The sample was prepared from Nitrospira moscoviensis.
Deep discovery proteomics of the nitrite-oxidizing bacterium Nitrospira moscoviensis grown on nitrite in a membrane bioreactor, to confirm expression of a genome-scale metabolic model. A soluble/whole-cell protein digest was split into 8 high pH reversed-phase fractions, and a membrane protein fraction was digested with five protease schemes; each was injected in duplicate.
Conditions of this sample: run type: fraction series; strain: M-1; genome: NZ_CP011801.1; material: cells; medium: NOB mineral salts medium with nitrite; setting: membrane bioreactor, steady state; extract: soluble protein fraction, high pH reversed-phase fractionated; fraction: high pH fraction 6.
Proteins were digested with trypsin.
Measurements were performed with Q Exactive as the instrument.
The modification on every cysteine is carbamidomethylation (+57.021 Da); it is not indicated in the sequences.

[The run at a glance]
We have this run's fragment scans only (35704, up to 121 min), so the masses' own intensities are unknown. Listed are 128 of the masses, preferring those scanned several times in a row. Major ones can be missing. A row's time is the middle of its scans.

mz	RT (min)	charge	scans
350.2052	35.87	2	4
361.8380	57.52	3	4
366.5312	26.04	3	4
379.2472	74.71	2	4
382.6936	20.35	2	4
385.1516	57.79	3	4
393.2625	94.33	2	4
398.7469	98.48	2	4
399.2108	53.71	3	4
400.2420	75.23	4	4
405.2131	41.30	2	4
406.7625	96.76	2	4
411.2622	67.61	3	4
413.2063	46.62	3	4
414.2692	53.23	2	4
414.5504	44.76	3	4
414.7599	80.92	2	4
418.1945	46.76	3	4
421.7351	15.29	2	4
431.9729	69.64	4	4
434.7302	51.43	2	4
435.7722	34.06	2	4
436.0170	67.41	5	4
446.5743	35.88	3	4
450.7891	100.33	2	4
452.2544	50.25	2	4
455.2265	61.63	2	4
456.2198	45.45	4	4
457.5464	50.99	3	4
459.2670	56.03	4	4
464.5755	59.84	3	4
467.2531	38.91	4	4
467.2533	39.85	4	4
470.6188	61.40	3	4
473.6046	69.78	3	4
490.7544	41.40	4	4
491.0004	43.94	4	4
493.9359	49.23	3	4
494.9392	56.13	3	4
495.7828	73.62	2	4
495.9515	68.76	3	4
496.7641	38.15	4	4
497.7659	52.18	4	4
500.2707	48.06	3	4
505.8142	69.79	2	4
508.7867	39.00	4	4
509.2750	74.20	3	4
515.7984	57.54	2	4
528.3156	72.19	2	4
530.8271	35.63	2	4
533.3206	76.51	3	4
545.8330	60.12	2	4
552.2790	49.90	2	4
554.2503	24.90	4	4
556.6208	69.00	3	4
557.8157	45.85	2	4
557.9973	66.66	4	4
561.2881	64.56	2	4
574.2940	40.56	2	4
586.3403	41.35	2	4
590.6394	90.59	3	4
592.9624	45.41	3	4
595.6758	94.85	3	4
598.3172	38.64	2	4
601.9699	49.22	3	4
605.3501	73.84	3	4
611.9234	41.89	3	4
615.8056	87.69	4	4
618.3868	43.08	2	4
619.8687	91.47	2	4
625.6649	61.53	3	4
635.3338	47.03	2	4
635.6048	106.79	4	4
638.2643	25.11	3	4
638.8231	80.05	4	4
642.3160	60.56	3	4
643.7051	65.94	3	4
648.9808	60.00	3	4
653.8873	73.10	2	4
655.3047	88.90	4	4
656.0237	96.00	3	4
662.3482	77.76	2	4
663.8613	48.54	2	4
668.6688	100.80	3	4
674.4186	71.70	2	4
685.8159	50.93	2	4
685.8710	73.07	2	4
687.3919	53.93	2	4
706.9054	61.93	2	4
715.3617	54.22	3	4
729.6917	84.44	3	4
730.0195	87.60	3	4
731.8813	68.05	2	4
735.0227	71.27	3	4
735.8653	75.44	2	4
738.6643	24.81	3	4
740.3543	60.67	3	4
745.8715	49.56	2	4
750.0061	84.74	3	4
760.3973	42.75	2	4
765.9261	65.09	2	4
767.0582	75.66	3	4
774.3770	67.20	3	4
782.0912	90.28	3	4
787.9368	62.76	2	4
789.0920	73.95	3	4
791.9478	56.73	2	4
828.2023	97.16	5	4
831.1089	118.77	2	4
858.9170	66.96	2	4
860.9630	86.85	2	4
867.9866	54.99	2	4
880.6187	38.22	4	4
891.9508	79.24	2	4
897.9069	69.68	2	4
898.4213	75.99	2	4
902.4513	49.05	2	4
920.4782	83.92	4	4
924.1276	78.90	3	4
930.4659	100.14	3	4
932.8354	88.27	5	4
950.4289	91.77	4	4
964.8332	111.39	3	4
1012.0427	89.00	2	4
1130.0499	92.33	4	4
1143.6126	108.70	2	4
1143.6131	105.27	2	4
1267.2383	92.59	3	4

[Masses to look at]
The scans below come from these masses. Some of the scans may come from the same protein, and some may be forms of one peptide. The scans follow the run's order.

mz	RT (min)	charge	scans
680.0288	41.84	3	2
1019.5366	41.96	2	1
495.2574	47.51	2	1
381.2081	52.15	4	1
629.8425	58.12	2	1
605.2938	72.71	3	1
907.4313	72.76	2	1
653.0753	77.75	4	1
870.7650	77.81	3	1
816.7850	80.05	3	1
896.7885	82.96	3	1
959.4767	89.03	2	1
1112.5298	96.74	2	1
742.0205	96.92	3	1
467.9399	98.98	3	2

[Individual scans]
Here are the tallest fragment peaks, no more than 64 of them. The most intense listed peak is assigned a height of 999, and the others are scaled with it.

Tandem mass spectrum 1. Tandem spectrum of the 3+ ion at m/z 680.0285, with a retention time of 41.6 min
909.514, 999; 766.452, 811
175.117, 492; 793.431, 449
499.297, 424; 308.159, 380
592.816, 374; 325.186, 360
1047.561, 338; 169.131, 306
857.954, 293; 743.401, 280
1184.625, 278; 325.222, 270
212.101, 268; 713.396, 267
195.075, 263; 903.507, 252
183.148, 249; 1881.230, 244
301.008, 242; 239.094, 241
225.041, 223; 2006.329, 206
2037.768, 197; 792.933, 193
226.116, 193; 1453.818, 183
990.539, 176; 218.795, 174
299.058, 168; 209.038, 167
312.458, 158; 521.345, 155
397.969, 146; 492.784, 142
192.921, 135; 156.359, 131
Identified fragments:
- y1, 175.117
- b2-NH3, 195.075
- b2, 212.101
- internal-PAG, 226.116
- b3-NH3, 308.159
- b3, 325.186
- y5, 499.297
- y12++, 592.816
- y15++, 743.401
- y8, 766.452
- y16++, 792.933
- y9, 903.507
- y10, 990.539
- y11, 1047.561
- y12, 1184.625
Rank 1: NPLEVTSIHGSHPVAPAGVR
Match confidence: 99%
Source protein: Methylthioribose-1-phosphate isomerase (mtnA, A0A0K2GCA0)

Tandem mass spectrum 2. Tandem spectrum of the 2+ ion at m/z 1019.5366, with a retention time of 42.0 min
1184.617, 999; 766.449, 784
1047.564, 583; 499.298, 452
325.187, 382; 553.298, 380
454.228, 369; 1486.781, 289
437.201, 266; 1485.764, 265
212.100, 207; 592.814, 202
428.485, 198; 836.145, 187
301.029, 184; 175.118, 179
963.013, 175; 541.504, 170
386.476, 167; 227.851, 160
The same neutral mass as scan 1, in a different charge state and at about the same time. Shared peaks include scan 1's b2, b3, y1, y5, y8, y11, y12 and y12++.
Identified fragments:
- y1, 175.118
- b2, 212.100
- b3, 325.187
- b4-NH3, 437.201
- b4, 454.228
- y5, 499.298
- b5, 553.298
- y12++, 592.814
- y8, 766.449
- y11, 1047.564
- y12, 1184.617
- y15, 1485.764
Rank 1: NPLEVTSIHGSHPVAPAGVR
Match confidence: 90%
Source protein: Methylthioribose-1-phosphate isomerase (mtnA, A0A0K2GCA0)

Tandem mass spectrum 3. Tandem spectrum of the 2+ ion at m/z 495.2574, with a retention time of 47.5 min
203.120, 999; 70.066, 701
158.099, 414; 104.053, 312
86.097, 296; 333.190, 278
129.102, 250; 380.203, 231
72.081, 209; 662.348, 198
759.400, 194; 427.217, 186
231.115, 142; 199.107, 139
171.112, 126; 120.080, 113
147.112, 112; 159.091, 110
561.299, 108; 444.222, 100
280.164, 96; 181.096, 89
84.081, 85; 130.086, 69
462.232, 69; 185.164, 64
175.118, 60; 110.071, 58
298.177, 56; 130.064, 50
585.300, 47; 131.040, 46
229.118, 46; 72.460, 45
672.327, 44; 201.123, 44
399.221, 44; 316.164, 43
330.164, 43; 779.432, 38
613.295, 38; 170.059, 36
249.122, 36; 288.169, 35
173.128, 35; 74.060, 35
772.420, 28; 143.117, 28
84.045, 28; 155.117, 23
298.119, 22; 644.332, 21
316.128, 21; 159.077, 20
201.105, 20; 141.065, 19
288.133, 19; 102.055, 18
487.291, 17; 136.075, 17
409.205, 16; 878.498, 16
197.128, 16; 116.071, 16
Identified fragments:
- imm P, 70.066
- imm V, 72.081
- imm T, 74.060
- imm E-H2O, 84.045
- imm K-NH3, 84.081
- imm E, 102.055
- imm M, 104.053
- y1-H2O, 129.102
- y1-NH3, 130.086
- y1, 147.112
- imm W, 159.091
- internal-PT-CO, 171.112
- internal-TV-CO, 173.128
- internal-PT-H2O, 181.096
- internal-VP, 197.128
- internal-PT, 199.107
- internal-TV, 201.123
- a2, 203.120
- internal-VE, 229.118
- b2, 231.115
- internal-EW-CO, 288.133
- internal-EW-H2O, 298.119
- internal-EW, 316.128
- y2-NH3, 316.164
- internal-TVE, 330.164
- y2, 333.190
- y6++, 380.203
- internal-PTVE, 427.217
- y3-H2O, 444.222
- y3, 462.232
- y4, 561.299
- internal-PTVEW, 613.295
- y5-H2O, 644.332
- y5, 662.348
- y6, 759.400
Rank 1: MVPTVEWK
Match confidence: 99%
Source protein: Methylthioribose-1-phosphate isomerase (mtnA, A0A0K2GCA0)

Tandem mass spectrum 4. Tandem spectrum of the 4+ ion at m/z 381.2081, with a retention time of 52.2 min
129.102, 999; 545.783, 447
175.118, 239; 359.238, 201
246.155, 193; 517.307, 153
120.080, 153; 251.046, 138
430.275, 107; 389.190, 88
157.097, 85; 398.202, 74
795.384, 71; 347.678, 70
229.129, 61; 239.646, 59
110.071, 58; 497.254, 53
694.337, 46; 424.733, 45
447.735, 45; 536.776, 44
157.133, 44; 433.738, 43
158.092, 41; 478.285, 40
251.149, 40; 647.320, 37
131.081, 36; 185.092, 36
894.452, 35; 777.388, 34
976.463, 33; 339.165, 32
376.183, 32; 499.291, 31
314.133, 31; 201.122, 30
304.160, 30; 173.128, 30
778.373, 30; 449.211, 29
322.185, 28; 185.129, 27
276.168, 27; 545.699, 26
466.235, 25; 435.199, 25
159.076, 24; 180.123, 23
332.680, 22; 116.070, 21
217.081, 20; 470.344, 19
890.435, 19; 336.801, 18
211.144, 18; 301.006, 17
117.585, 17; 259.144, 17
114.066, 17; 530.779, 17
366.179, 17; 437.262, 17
Identified fragments:
- imm F, 120.080
- a2, 129.102
- b2, 157.097
- internal-LA-CO, 157.133
- y1-NH3, 158.092
- y1, 175.118
- internal-PS, 185.092
- internal-LA, 185.129
- internal-SE, 217.081
- y3++, 239.646
- a3, 276.168
- b3, 304.160
- internal-PSE, 314.133
- y2, 322.185
- y5++, 332.680
- y3, 478.285
- y8++, 497.254
- y9-H2O++, 536.776
- y9++, 545.783
- y5-NH3, 647.320
Rank 1: GVFKPSELADRFR
Match confidence: 99%
Source protein: Methylthioribose-1-phosphate isomerase (mtnA, A0A0K2GCA0)

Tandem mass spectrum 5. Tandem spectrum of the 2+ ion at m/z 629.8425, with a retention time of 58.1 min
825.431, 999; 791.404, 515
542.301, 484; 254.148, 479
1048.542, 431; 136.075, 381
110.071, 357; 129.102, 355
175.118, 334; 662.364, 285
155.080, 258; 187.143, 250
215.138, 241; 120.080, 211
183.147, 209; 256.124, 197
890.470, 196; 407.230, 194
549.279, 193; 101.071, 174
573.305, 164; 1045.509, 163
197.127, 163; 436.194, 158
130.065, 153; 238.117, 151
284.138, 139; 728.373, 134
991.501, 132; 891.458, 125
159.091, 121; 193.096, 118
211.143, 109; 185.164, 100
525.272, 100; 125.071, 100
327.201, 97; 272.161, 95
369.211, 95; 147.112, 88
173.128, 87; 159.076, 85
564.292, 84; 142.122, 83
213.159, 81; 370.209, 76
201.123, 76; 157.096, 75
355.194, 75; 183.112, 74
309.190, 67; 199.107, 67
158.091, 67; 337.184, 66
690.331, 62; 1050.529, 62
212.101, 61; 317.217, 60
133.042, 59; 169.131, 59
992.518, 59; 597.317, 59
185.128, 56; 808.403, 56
Identified fragments:
- imm C(cam), 133.042
- y1-NH3, 158.091
- y1, 175.118
- a2, 183.147
- b2, 211.143
- internal-PGTV, 355.194
- b4, 369.211
- y3, 436.194
- y4, 549.279
- y10-H2O++, 564.292
- y10++, 573.305
- b6, 597.317
- y5, 662.364
- y6, 791.404
- y7, 890.470
- y9, 1048.542
Rank 1: LPGTVEILTCR
Match confidence: 99%
Source protein: Methylthioribose-1-phosphate isomerase (mtnA, A0A0K2GCA0)

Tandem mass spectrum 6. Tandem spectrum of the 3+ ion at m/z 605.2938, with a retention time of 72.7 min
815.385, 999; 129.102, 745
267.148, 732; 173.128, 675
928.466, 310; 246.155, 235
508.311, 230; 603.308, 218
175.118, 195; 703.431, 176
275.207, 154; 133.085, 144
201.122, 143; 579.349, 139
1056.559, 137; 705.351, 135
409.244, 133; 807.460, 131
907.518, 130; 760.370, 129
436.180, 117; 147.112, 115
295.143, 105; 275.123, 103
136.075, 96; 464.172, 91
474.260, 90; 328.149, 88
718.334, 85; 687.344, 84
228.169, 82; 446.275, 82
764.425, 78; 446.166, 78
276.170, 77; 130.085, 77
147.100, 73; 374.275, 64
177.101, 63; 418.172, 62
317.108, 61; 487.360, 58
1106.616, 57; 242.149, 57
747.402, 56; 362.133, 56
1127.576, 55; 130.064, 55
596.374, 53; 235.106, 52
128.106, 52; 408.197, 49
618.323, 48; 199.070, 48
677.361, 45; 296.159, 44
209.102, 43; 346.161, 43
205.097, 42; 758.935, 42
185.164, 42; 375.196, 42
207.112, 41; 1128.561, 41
Identified fragments:
- y1, 175.118
- y2, 246.155
- a2, 267.148
- b2, 295.143
- internal-SGDG, 317.108
- y3, 375.196
- y7++, 408.197
- internal-GFKL, 446.275
- y4, 474.260
- y5, 603.308
- y6, 718.334
- y14++, 760.370
- y7, 815.385
- y8, 928.466
- y9, 1056.559
Rank 1: FFSGDGFKLPDEVEAR
Match confidence: 99%
Source protein: Phosphoglucosamine mutase (glmM, A0A0K2GC66)

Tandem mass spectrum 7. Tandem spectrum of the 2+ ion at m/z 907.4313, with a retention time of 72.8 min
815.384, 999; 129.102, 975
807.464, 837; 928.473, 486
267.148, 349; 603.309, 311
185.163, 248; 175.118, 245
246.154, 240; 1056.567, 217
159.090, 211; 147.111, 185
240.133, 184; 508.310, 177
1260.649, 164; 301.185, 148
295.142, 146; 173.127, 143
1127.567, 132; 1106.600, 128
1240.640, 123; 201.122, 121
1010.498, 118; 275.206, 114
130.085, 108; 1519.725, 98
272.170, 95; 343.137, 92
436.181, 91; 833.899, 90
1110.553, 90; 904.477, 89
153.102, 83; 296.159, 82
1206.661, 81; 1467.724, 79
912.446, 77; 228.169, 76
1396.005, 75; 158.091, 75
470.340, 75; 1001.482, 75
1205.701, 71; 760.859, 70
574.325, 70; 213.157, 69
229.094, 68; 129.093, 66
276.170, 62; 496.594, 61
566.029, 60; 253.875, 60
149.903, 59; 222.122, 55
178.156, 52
Same neutral mass as scan 6, at another charge and at about the same time. Recurring here: that scan's b2, y1, y2, y5, y7, y8 and y9.
Identified fragments:
- y1-NH3, 158.091
- y1, 175.118
- y2, 246.154
- a2, 267.148
- b2, 295.142
- y5, 603.309
- y7, 815.384
- y15++, 833.899
- y8, 928.473
- y9, 1056.567
- y11, 1260.649
- y14, 1519.725
Rank 1: FFSGDGFKLPDEVEAR
Match confidence: 90%
Source protein: Phosphoglucosamine mutase (glmM, A0A0K2GC66)

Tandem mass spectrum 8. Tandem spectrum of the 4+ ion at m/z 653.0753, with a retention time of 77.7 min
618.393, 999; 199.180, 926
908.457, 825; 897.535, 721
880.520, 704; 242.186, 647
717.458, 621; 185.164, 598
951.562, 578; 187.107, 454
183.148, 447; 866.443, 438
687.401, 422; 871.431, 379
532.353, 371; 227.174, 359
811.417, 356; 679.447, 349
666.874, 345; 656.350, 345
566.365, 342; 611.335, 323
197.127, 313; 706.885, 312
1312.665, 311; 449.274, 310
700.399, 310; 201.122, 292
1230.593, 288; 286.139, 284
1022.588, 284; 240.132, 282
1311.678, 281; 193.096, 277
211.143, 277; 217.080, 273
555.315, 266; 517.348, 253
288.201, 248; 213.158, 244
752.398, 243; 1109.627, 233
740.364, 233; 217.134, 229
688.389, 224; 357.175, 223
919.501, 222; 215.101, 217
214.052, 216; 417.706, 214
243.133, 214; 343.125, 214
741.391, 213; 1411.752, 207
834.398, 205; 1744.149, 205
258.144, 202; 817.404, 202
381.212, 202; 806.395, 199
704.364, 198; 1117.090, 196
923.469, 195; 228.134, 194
Identified fragments:
- b2-H2O, 240.132
- b2, 258.144
- y4, 517.348
- y10++, 555.315
- y5, 618.393
- y12++, 656.350
- y6, 717.458
- y7, 880.520
- y8, 951.562
- y9, 1022.588
- y10, 1109.627
- y12, 1311.678
Rank 1: EKFNPFGYTDVSDSAAYVTTLRK
Match confidence: 90%
Source protein: Uncharacterized protein (NITMOv2_0502, A0A0K2G7L3)

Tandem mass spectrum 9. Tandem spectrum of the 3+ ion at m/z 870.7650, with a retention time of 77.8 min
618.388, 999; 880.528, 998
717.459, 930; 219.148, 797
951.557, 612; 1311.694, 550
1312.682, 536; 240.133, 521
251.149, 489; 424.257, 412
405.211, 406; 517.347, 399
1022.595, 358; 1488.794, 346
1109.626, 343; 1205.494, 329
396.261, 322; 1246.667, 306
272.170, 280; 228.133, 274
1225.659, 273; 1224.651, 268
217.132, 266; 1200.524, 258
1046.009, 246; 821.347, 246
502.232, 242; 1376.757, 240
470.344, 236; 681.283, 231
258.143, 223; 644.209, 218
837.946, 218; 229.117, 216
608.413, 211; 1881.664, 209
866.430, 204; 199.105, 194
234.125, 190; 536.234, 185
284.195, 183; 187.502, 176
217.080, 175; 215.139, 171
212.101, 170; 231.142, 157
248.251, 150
Identified fragments:
- internal-NP, 212.101
- internal-TL, 215.139
- internal-TD, 217.080
- b2-H2O, 240.133
- b2, 258.143
- b3, 405.211
- b4-NH3, 502.232
- y4, 517.347
- y5, 618.388
- internal-PFGYTD, 681.283
- y6, 717.459
- b15-NH3++, 821.347
- y7, 880.528
- y8, 951.557
- y9, 1022.595
- y19++, 1046.009
- y10, 1109.626
- y11, 1224.651
- y11 M+1, 1225.659
- y12, 1311.694
Rank 1: EKFNPFGYTDVSDSAAYVTTLRK via the M+1 peak
Match confidence: 85%
Not ruled out: EKFN[+0.9840]PFGYTDVSDSAAYVTTLRK, 10%
The extra dalton could be deamidation or an isotope peak.
Source protein: Uncharacterized protein (NITMOv2_0502, A0A0K2G7L3)

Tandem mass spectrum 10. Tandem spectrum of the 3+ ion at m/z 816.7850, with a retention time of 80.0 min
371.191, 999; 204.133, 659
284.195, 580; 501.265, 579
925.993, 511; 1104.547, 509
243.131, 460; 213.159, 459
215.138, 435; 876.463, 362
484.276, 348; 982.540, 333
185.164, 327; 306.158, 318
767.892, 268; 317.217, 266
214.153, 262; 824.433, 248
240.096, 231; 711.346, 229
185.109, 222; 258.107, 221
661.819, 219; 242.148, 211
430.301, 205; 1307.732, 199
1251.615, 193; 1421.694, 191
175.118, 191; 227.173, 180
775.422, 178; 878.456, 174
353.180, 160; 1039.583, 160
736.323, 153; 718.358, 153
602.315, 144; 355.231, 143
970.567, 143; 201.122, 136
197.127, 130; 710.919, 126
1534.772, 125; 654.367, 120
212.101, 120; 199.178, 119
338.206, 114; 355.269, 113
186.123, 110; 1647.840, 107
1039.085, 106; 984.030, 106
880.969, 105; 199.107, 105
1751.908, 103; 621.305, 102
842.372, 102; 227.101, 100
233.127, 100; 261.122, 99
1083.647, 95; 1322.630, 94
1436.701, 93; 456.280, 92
Identified fragments:
- internal-IV-CO, 185.164
- y2-H2O, 186.123
- internal-PT, 199.107
- internal-LI-CO, 199.178
- internal-IS, 201.122
- y2, 204.133
- internal-IV, 213.159
- internal-QL-CO, 214.153
- a2, 215.138
- internal-LI, 227.173
- internal-EQ-H2O, 240.096
- internal-QL, 242.148
- b2, 243.131
- internal-EQ, 258.107
- internal-LIG, 284.195
- y3, 317.217
- b3-H2O, 353.180
- internal-QLI, 355.231
- b3, 371.191
- y4, 430.301
- a4, 456.280
- b4, 484.276
- y12++, 654.367
- y13++, 710.919
- y15-NH3++, 824.433
- y16++, 876.463
- y17++, 925.993
- y9, 970.567
- y18++, 982.540
- y19++, 1039.085
- y19++ M+1, 1039.583
- y10, 1083.647
- y12, 1307.732
- y15-NH3, 1647.840
- y16, 1751.908
Rank 1: IEQLIVSDEISHLRPTADLIGK via the M+1 peak
Match confidence: 99%
Source protein: Phosphoglucosamine mutase (glmM, A0A0K2GC66)

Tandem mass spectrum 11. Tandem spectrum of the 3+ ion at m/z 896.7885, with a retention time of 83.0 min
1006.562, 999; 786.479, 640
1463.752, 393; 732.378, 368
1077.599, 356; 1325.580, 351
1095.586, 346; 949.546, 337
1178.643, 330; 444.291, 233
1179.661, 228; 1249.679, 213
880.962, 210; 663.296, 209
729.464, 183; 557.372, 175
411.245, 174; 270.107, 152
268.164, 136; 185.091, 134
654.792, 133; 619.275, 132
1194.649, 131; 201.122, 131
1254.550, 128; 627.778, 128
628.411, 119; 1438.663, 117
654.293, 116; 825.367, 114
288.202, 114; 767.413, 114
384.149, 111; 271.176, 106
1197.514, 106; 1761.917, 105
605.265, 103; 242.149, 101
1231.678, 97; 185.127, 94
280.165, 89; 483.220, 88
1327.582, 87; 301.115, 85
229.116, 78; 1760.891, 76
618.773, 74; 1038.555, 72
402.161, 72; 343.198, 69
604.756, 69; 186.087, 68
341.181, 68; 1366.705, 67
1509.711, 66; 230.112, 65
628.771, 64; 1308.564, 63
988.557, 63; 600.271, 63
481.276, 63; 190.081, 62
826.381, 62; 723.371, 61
Identified fragments:
- internal-AL, 185.127
- internal-GQ, 186.087
- internal-TV, 201.122
- internal-QT, 230.112
- internal-GAL, 242.149
- y2-NH3, 271.176
- y2, 288.202
- b3, 301.115
- internal-GTAL, 343.198
- b4-H2O, 384.149
- b4, 402.161
- y4, 444.291
- b5-H2O, 483.220
- y5, 557.372
- b12-H2O++, 618.773
- b12-NH3++, 619.275
- b12++, 627.778
- y6, 628.411
- b13-H2O++, 654.293
- b13-NH3++, 654.792
- b13++, 663.296
- y7, 729.464
- y8, 786.479
- y9, 949.546
- y10-H2O, 988.557
- y10, 1006.562
- y11, 1077.599
- y12, 1178.643
- b11, 1197.514
- y13-H2O, 1231.678
- y13, 1249.679
- b12, 1254.550
- b13-NH3, 1308.564
- b13, 1325.580
- b14, 1438.663
- b15, 1509.711
Rank 1: DGQTVLTHCNAGALATAGYGTALGVIR via the M+1 peak
Match confidence: 99%
Source protein: Methylthioribose-1-phosphate isomerase (mtnA, A0A0K2GCA0)

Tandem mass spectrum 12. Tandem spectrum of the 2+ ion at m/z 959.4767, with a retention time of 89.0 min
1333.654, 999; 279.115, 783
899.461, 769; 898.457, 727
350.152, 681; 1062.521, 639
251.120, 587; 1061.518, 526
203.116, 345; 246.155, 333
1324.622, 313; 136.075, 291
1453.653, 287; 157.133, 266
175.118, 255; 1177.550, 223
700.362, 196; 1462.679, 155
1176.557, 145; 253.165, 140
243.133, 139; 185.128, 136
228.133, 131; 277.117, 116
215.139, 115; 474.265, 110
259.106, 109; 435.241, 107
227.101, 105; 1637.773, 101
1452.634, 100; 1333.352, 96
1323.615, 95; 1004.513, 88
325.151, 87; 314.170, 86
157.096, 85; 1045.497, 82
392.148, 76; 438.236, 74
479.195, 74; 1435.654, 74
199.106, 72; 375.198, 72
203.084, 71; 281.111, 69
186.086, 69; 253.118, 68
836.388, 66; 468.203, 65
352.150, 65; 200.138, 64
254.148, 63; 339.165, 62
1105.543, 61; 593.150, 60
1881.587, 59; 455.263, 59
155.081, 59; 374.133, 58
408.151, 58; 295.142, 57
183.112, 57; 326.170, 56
Identified fragments:
- b2, 157.096
- y1, 175.118
- a3, 200.138
- b3, 228.133
- internal-EIA, 314.170
- b4-NH3, 325.151
- b5-NH3, 438.236
- b5, 455.263
- y8-H2O, 899.461
- y9, 1004.513
- y12, 1333.654
- y13, 1462.679
Rank 1: GVANLEPMTSEIAMQLGR via the M+1 peak
Match confidence: 75%
Source protein: Phosphoglucosamine mutase (glmM, A0A0K2GC66), if the peptide is right

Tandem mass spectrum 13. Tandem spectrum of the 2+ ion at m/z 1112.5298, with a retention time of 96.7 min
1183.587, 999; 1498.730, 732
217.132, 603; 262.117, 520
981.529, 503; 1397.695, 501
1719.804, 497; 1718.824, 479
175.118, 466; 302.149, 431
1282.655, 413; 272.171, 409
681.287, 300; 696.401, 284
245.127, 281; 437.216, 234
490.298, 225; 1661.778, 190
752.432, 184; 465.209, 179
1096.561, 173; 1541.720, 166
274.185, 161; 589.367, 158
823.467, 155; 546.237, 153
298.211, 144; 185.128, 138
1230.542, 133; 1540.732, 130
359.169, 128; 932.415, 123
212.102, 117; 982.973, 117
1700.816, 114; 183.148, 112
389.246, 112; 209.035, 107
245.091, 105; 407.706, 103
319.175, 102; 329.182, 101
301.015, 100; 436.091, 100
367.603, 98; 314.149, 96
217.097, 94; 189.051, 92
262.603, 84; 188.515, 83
Identified fragments:
- y1, 175.118
- internal-NP, 212.102
- internal-PF-CO, 217.132
- b2-NH3, 245.091
- internal-PF, 245.127
- b2, 262.117
- internal-PFG, 302.149
- b3, 359.169
- y3, 389.246
- internal-PFGY, 465.209
- y4, 490.298
- b5-NH3, 546.237
- y5, 589.367
- internal-PFGYTD, 681.287
- y6, 752.432
- y7, 823.467
- y9, 981.529
- y10, 1096.561
- y11, 1183.587
- y12, 1282.655
- y13, 1397.695
- y14, 1498.730
- y15, 1661.778
- y16-H2O, 1700.816
- y16, 1718.824
Rank 1: FNPFGYTDVSDSAAYVTTLR
Match confidence: 99%
Source protein: Uncharacterized protein (NITMOv2_0502, A0A0K2G7L3)

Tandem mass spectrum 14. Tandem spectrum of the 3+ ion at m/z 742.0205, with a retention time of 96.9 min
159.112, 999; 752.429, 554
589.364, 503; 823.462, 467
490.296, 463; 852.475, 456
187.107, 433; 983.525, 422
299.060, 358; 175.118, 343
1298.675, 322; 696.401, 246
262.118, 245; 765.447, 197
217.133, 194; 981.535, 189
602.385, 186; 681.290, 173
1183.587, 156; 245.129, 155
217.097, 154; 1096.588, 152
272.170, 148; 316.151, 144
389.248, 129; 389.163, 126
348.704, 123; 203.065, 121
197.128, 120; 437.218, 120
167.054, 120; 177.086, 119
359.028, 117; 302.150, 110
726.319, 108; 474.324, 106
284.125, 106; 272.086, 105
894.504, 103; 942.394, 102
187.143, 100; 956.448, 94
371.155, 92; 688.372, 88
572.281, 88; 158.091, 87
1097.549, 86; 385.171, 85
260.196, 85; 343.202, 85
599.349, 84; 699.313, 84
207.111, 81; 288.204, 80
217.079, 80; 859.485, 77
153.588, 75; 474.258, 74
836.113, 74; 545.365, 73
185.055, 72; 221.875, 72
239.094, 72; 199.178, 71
The same neutral mass as scan 13, in a different charge state and at about the same time. Recurring here: that scan's y1, y3, y4, y5, y6, y7, y9 and y11.
Identified fragments:
- y1-NH3, 158.091
- y1, 175.118
- b2, 262.118
- y2, 288.204
- internal-PFG, 302.150
- internal-TDV, 316.151
- y3, 389.248
- y4, 490.296
- y5, 589.364
- internal-PFGYTD, 681.290
- b6, 726.319
- y6, 752.429
- y7, 823.462
- y8, 894.504
- b8, 942.394
- y9, 981.535
- y11, 1183.587
Rank 1: FNPFGYTDVSDSAAYVTTLR
Match confidence: 99%
Source protein: Uncharacterized protein (NITMOv2_0502, A0A0K2G7L3)
Looks chimeric with: SVSDLMSYGATLLK/2 at m/z 742.88, with b2 187.107, y2 260.196, b4 389.163, y4 474.324, y5 545.365, y6 602.385, y7 765.447, y8 852.475, y9 983.525

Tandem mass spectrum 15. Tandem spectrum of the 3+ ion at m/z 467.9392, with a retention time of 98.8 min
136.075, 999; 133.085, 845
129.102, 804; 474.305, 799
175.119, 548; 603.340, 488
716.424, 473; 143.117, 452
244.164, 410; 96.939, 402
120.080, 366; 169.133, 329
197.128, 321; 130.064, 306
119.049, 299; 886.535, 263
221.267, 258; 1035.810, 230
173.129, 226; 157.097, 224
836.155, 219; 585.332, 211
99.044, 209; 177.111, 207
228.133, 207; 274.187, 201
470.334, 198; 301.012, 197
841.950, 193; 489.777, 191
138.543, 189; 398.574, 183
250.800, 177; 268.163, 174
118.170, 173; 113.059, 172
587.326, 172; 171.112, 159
Identified fragments:
- a2, 129.102
- imm Y, 136.075
- internal-VA-CO, 143.117
- b2, 157.097
- internal-PV-CO, 169.133
- internal-VA, 171.112
- y1, 175.119
- internal-PV, 197.128
- internal-PVA, 268.163
- y2, 274.187
- y4, 474.305
- y5-H2O, 585.332
- b6, 587.326
- y5, 603.340
- y6, 716.424
- y8, 886.535
Rank 1: GVYPVAVLESLVR
Match confidence: 99%
Source protein: Uncharacterized protein (NITMOv2_0502, A0A0K2G7L3)

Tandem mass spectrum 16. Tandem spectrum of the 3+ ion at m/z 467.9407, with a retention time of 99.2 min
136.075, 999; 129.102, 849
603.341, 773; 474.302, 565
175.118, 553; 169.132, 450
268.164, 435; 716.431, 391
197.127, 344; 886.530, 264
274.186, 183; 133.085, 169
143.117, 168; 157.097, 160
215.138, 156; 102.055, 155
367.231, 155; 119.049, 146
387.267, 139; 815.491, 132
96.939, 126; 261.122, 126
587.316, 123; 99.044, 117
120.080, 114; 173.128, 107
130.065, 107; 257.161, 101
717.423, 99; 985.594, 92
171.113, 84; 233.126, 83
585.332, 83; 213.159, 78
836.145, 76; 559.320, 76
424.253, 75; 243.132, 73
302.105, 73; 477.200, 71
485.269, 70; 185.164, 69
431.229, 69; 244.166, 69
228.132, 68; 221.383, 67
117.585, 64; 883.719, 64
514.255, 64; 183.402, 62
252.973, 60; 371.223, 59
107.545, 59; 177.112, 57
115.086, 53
The same precursor as scan 15 and at about the same time. Shared peaks include that scan's b2, b6, y1, y2, y4, y5, y6 and y8.
Identified fragments:
- imm E, 102.055
- a2, 129.102
- imm Y, 136.075
- internal-VA-CO, 143.117
- b2, 157.097
- internal-PV-CO, 169.132
- internal-VA, 171.113
- y1, 175.118
- internal-VL-CO, 185.164
- internal-PV, 197.127
- internal-VL, 213.159
- internal-LE-CO, 215.138
- internal-YP-CO, 233.126
- internal-LE, 243.132
- y2-NH3, 257.161
- internal-YP, 261.122
- internal-PVA, 268.164
- y2, 274.186
- internal-PVAV, 367.231
- y3, 387.267
- internal-YPVA, 431.229
- y4, 474.302
- a6, 559.320
- y5-H2O, 585.332
- b6, 587.316
- y5, 603.341
- y6, 716.431
- y7, 815.491
- y8, 886.530
- y9, 985.594
Rank 1: GVYPVAVLESLVR
Match confidence: 99%
Source protein: Uncharacterized protein (NITMOv2_0502, A0A0K2G7L3)

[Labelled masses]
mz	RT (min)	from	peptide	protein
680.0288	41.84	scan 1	NPLEVTSIHGSHPVAPAGVR	mtnA
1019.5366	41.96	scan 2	NPLEVTSIHGSHPVAPAGVR	mtnA
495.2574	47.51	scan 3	MVPTVEWK	mtnA
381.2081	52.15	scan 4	GVFKPSELADRFR	mtnA
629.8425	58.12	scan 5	LPGTVEILTCR	mtnA
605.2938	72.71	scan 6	FFSGDGFKLPDEVEAR	glmM
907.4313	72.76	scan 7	FFSGDGFKLPDEVEAR	glmM
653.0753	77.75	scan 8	EKFNPFGYTDVSDSAAYVTTLRK	Uncharacterized protein (A0A0K2G7L3)
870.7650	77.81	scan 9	EKFNPFGYTDVSDSAAYVTTLRK via the M+1 peak	Uncharacterized protein (A0A0K2G7L3)
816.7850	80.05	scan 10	IEQLIVSDEISHLRPTADLIGK via the M+1 peak	glmM
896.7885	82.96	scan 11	DGQTVLTHCNAGALATAGYGTALGVIR via the M+1 peak	mtnA
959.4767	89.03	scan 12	GVANLEPMTSEIAMQLGR via the M+1 peak (uncertain)	glmM, if the peptide is right
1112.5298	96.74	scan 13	FNPFGYTDVSDSAAYVTTLR	Uncharacterized protein (A0A0K2G7L3)
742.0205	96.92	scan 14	FNPFGYTDVSDSAAYVTTLR	Uncharacterized protein (A0A0K2G7L3)
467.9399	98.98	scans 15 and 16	GVYPVAVLESLVR	Uncharacterized protein (A0A0K2G7L3)

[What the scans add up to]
- Scans 1, 2, 3, 4, 5 and 11: 5 peptides of Methylthioribose-1-phosphate isomerase (mtnA, A0A0K2GCA0). These scans cover residues 1-8, 20-30, 148-174, 289-308 and 330-342 of its 342 residues.
- Scans 6, 7 and 10: 2 peptides of Phosphoglucosamine mutase (glmM, A0A0K2GC66). These scans cover residues 120-157 of its 457 residues. Scan 12 may belong here too.
- Scans 8, 9, 13, 14, 15 and 16: 3 peptides of Uncharacterized protein (NITMOv2_0502, A0A0K2G7L3). These scans cover residues 31-66 of its 89 residues.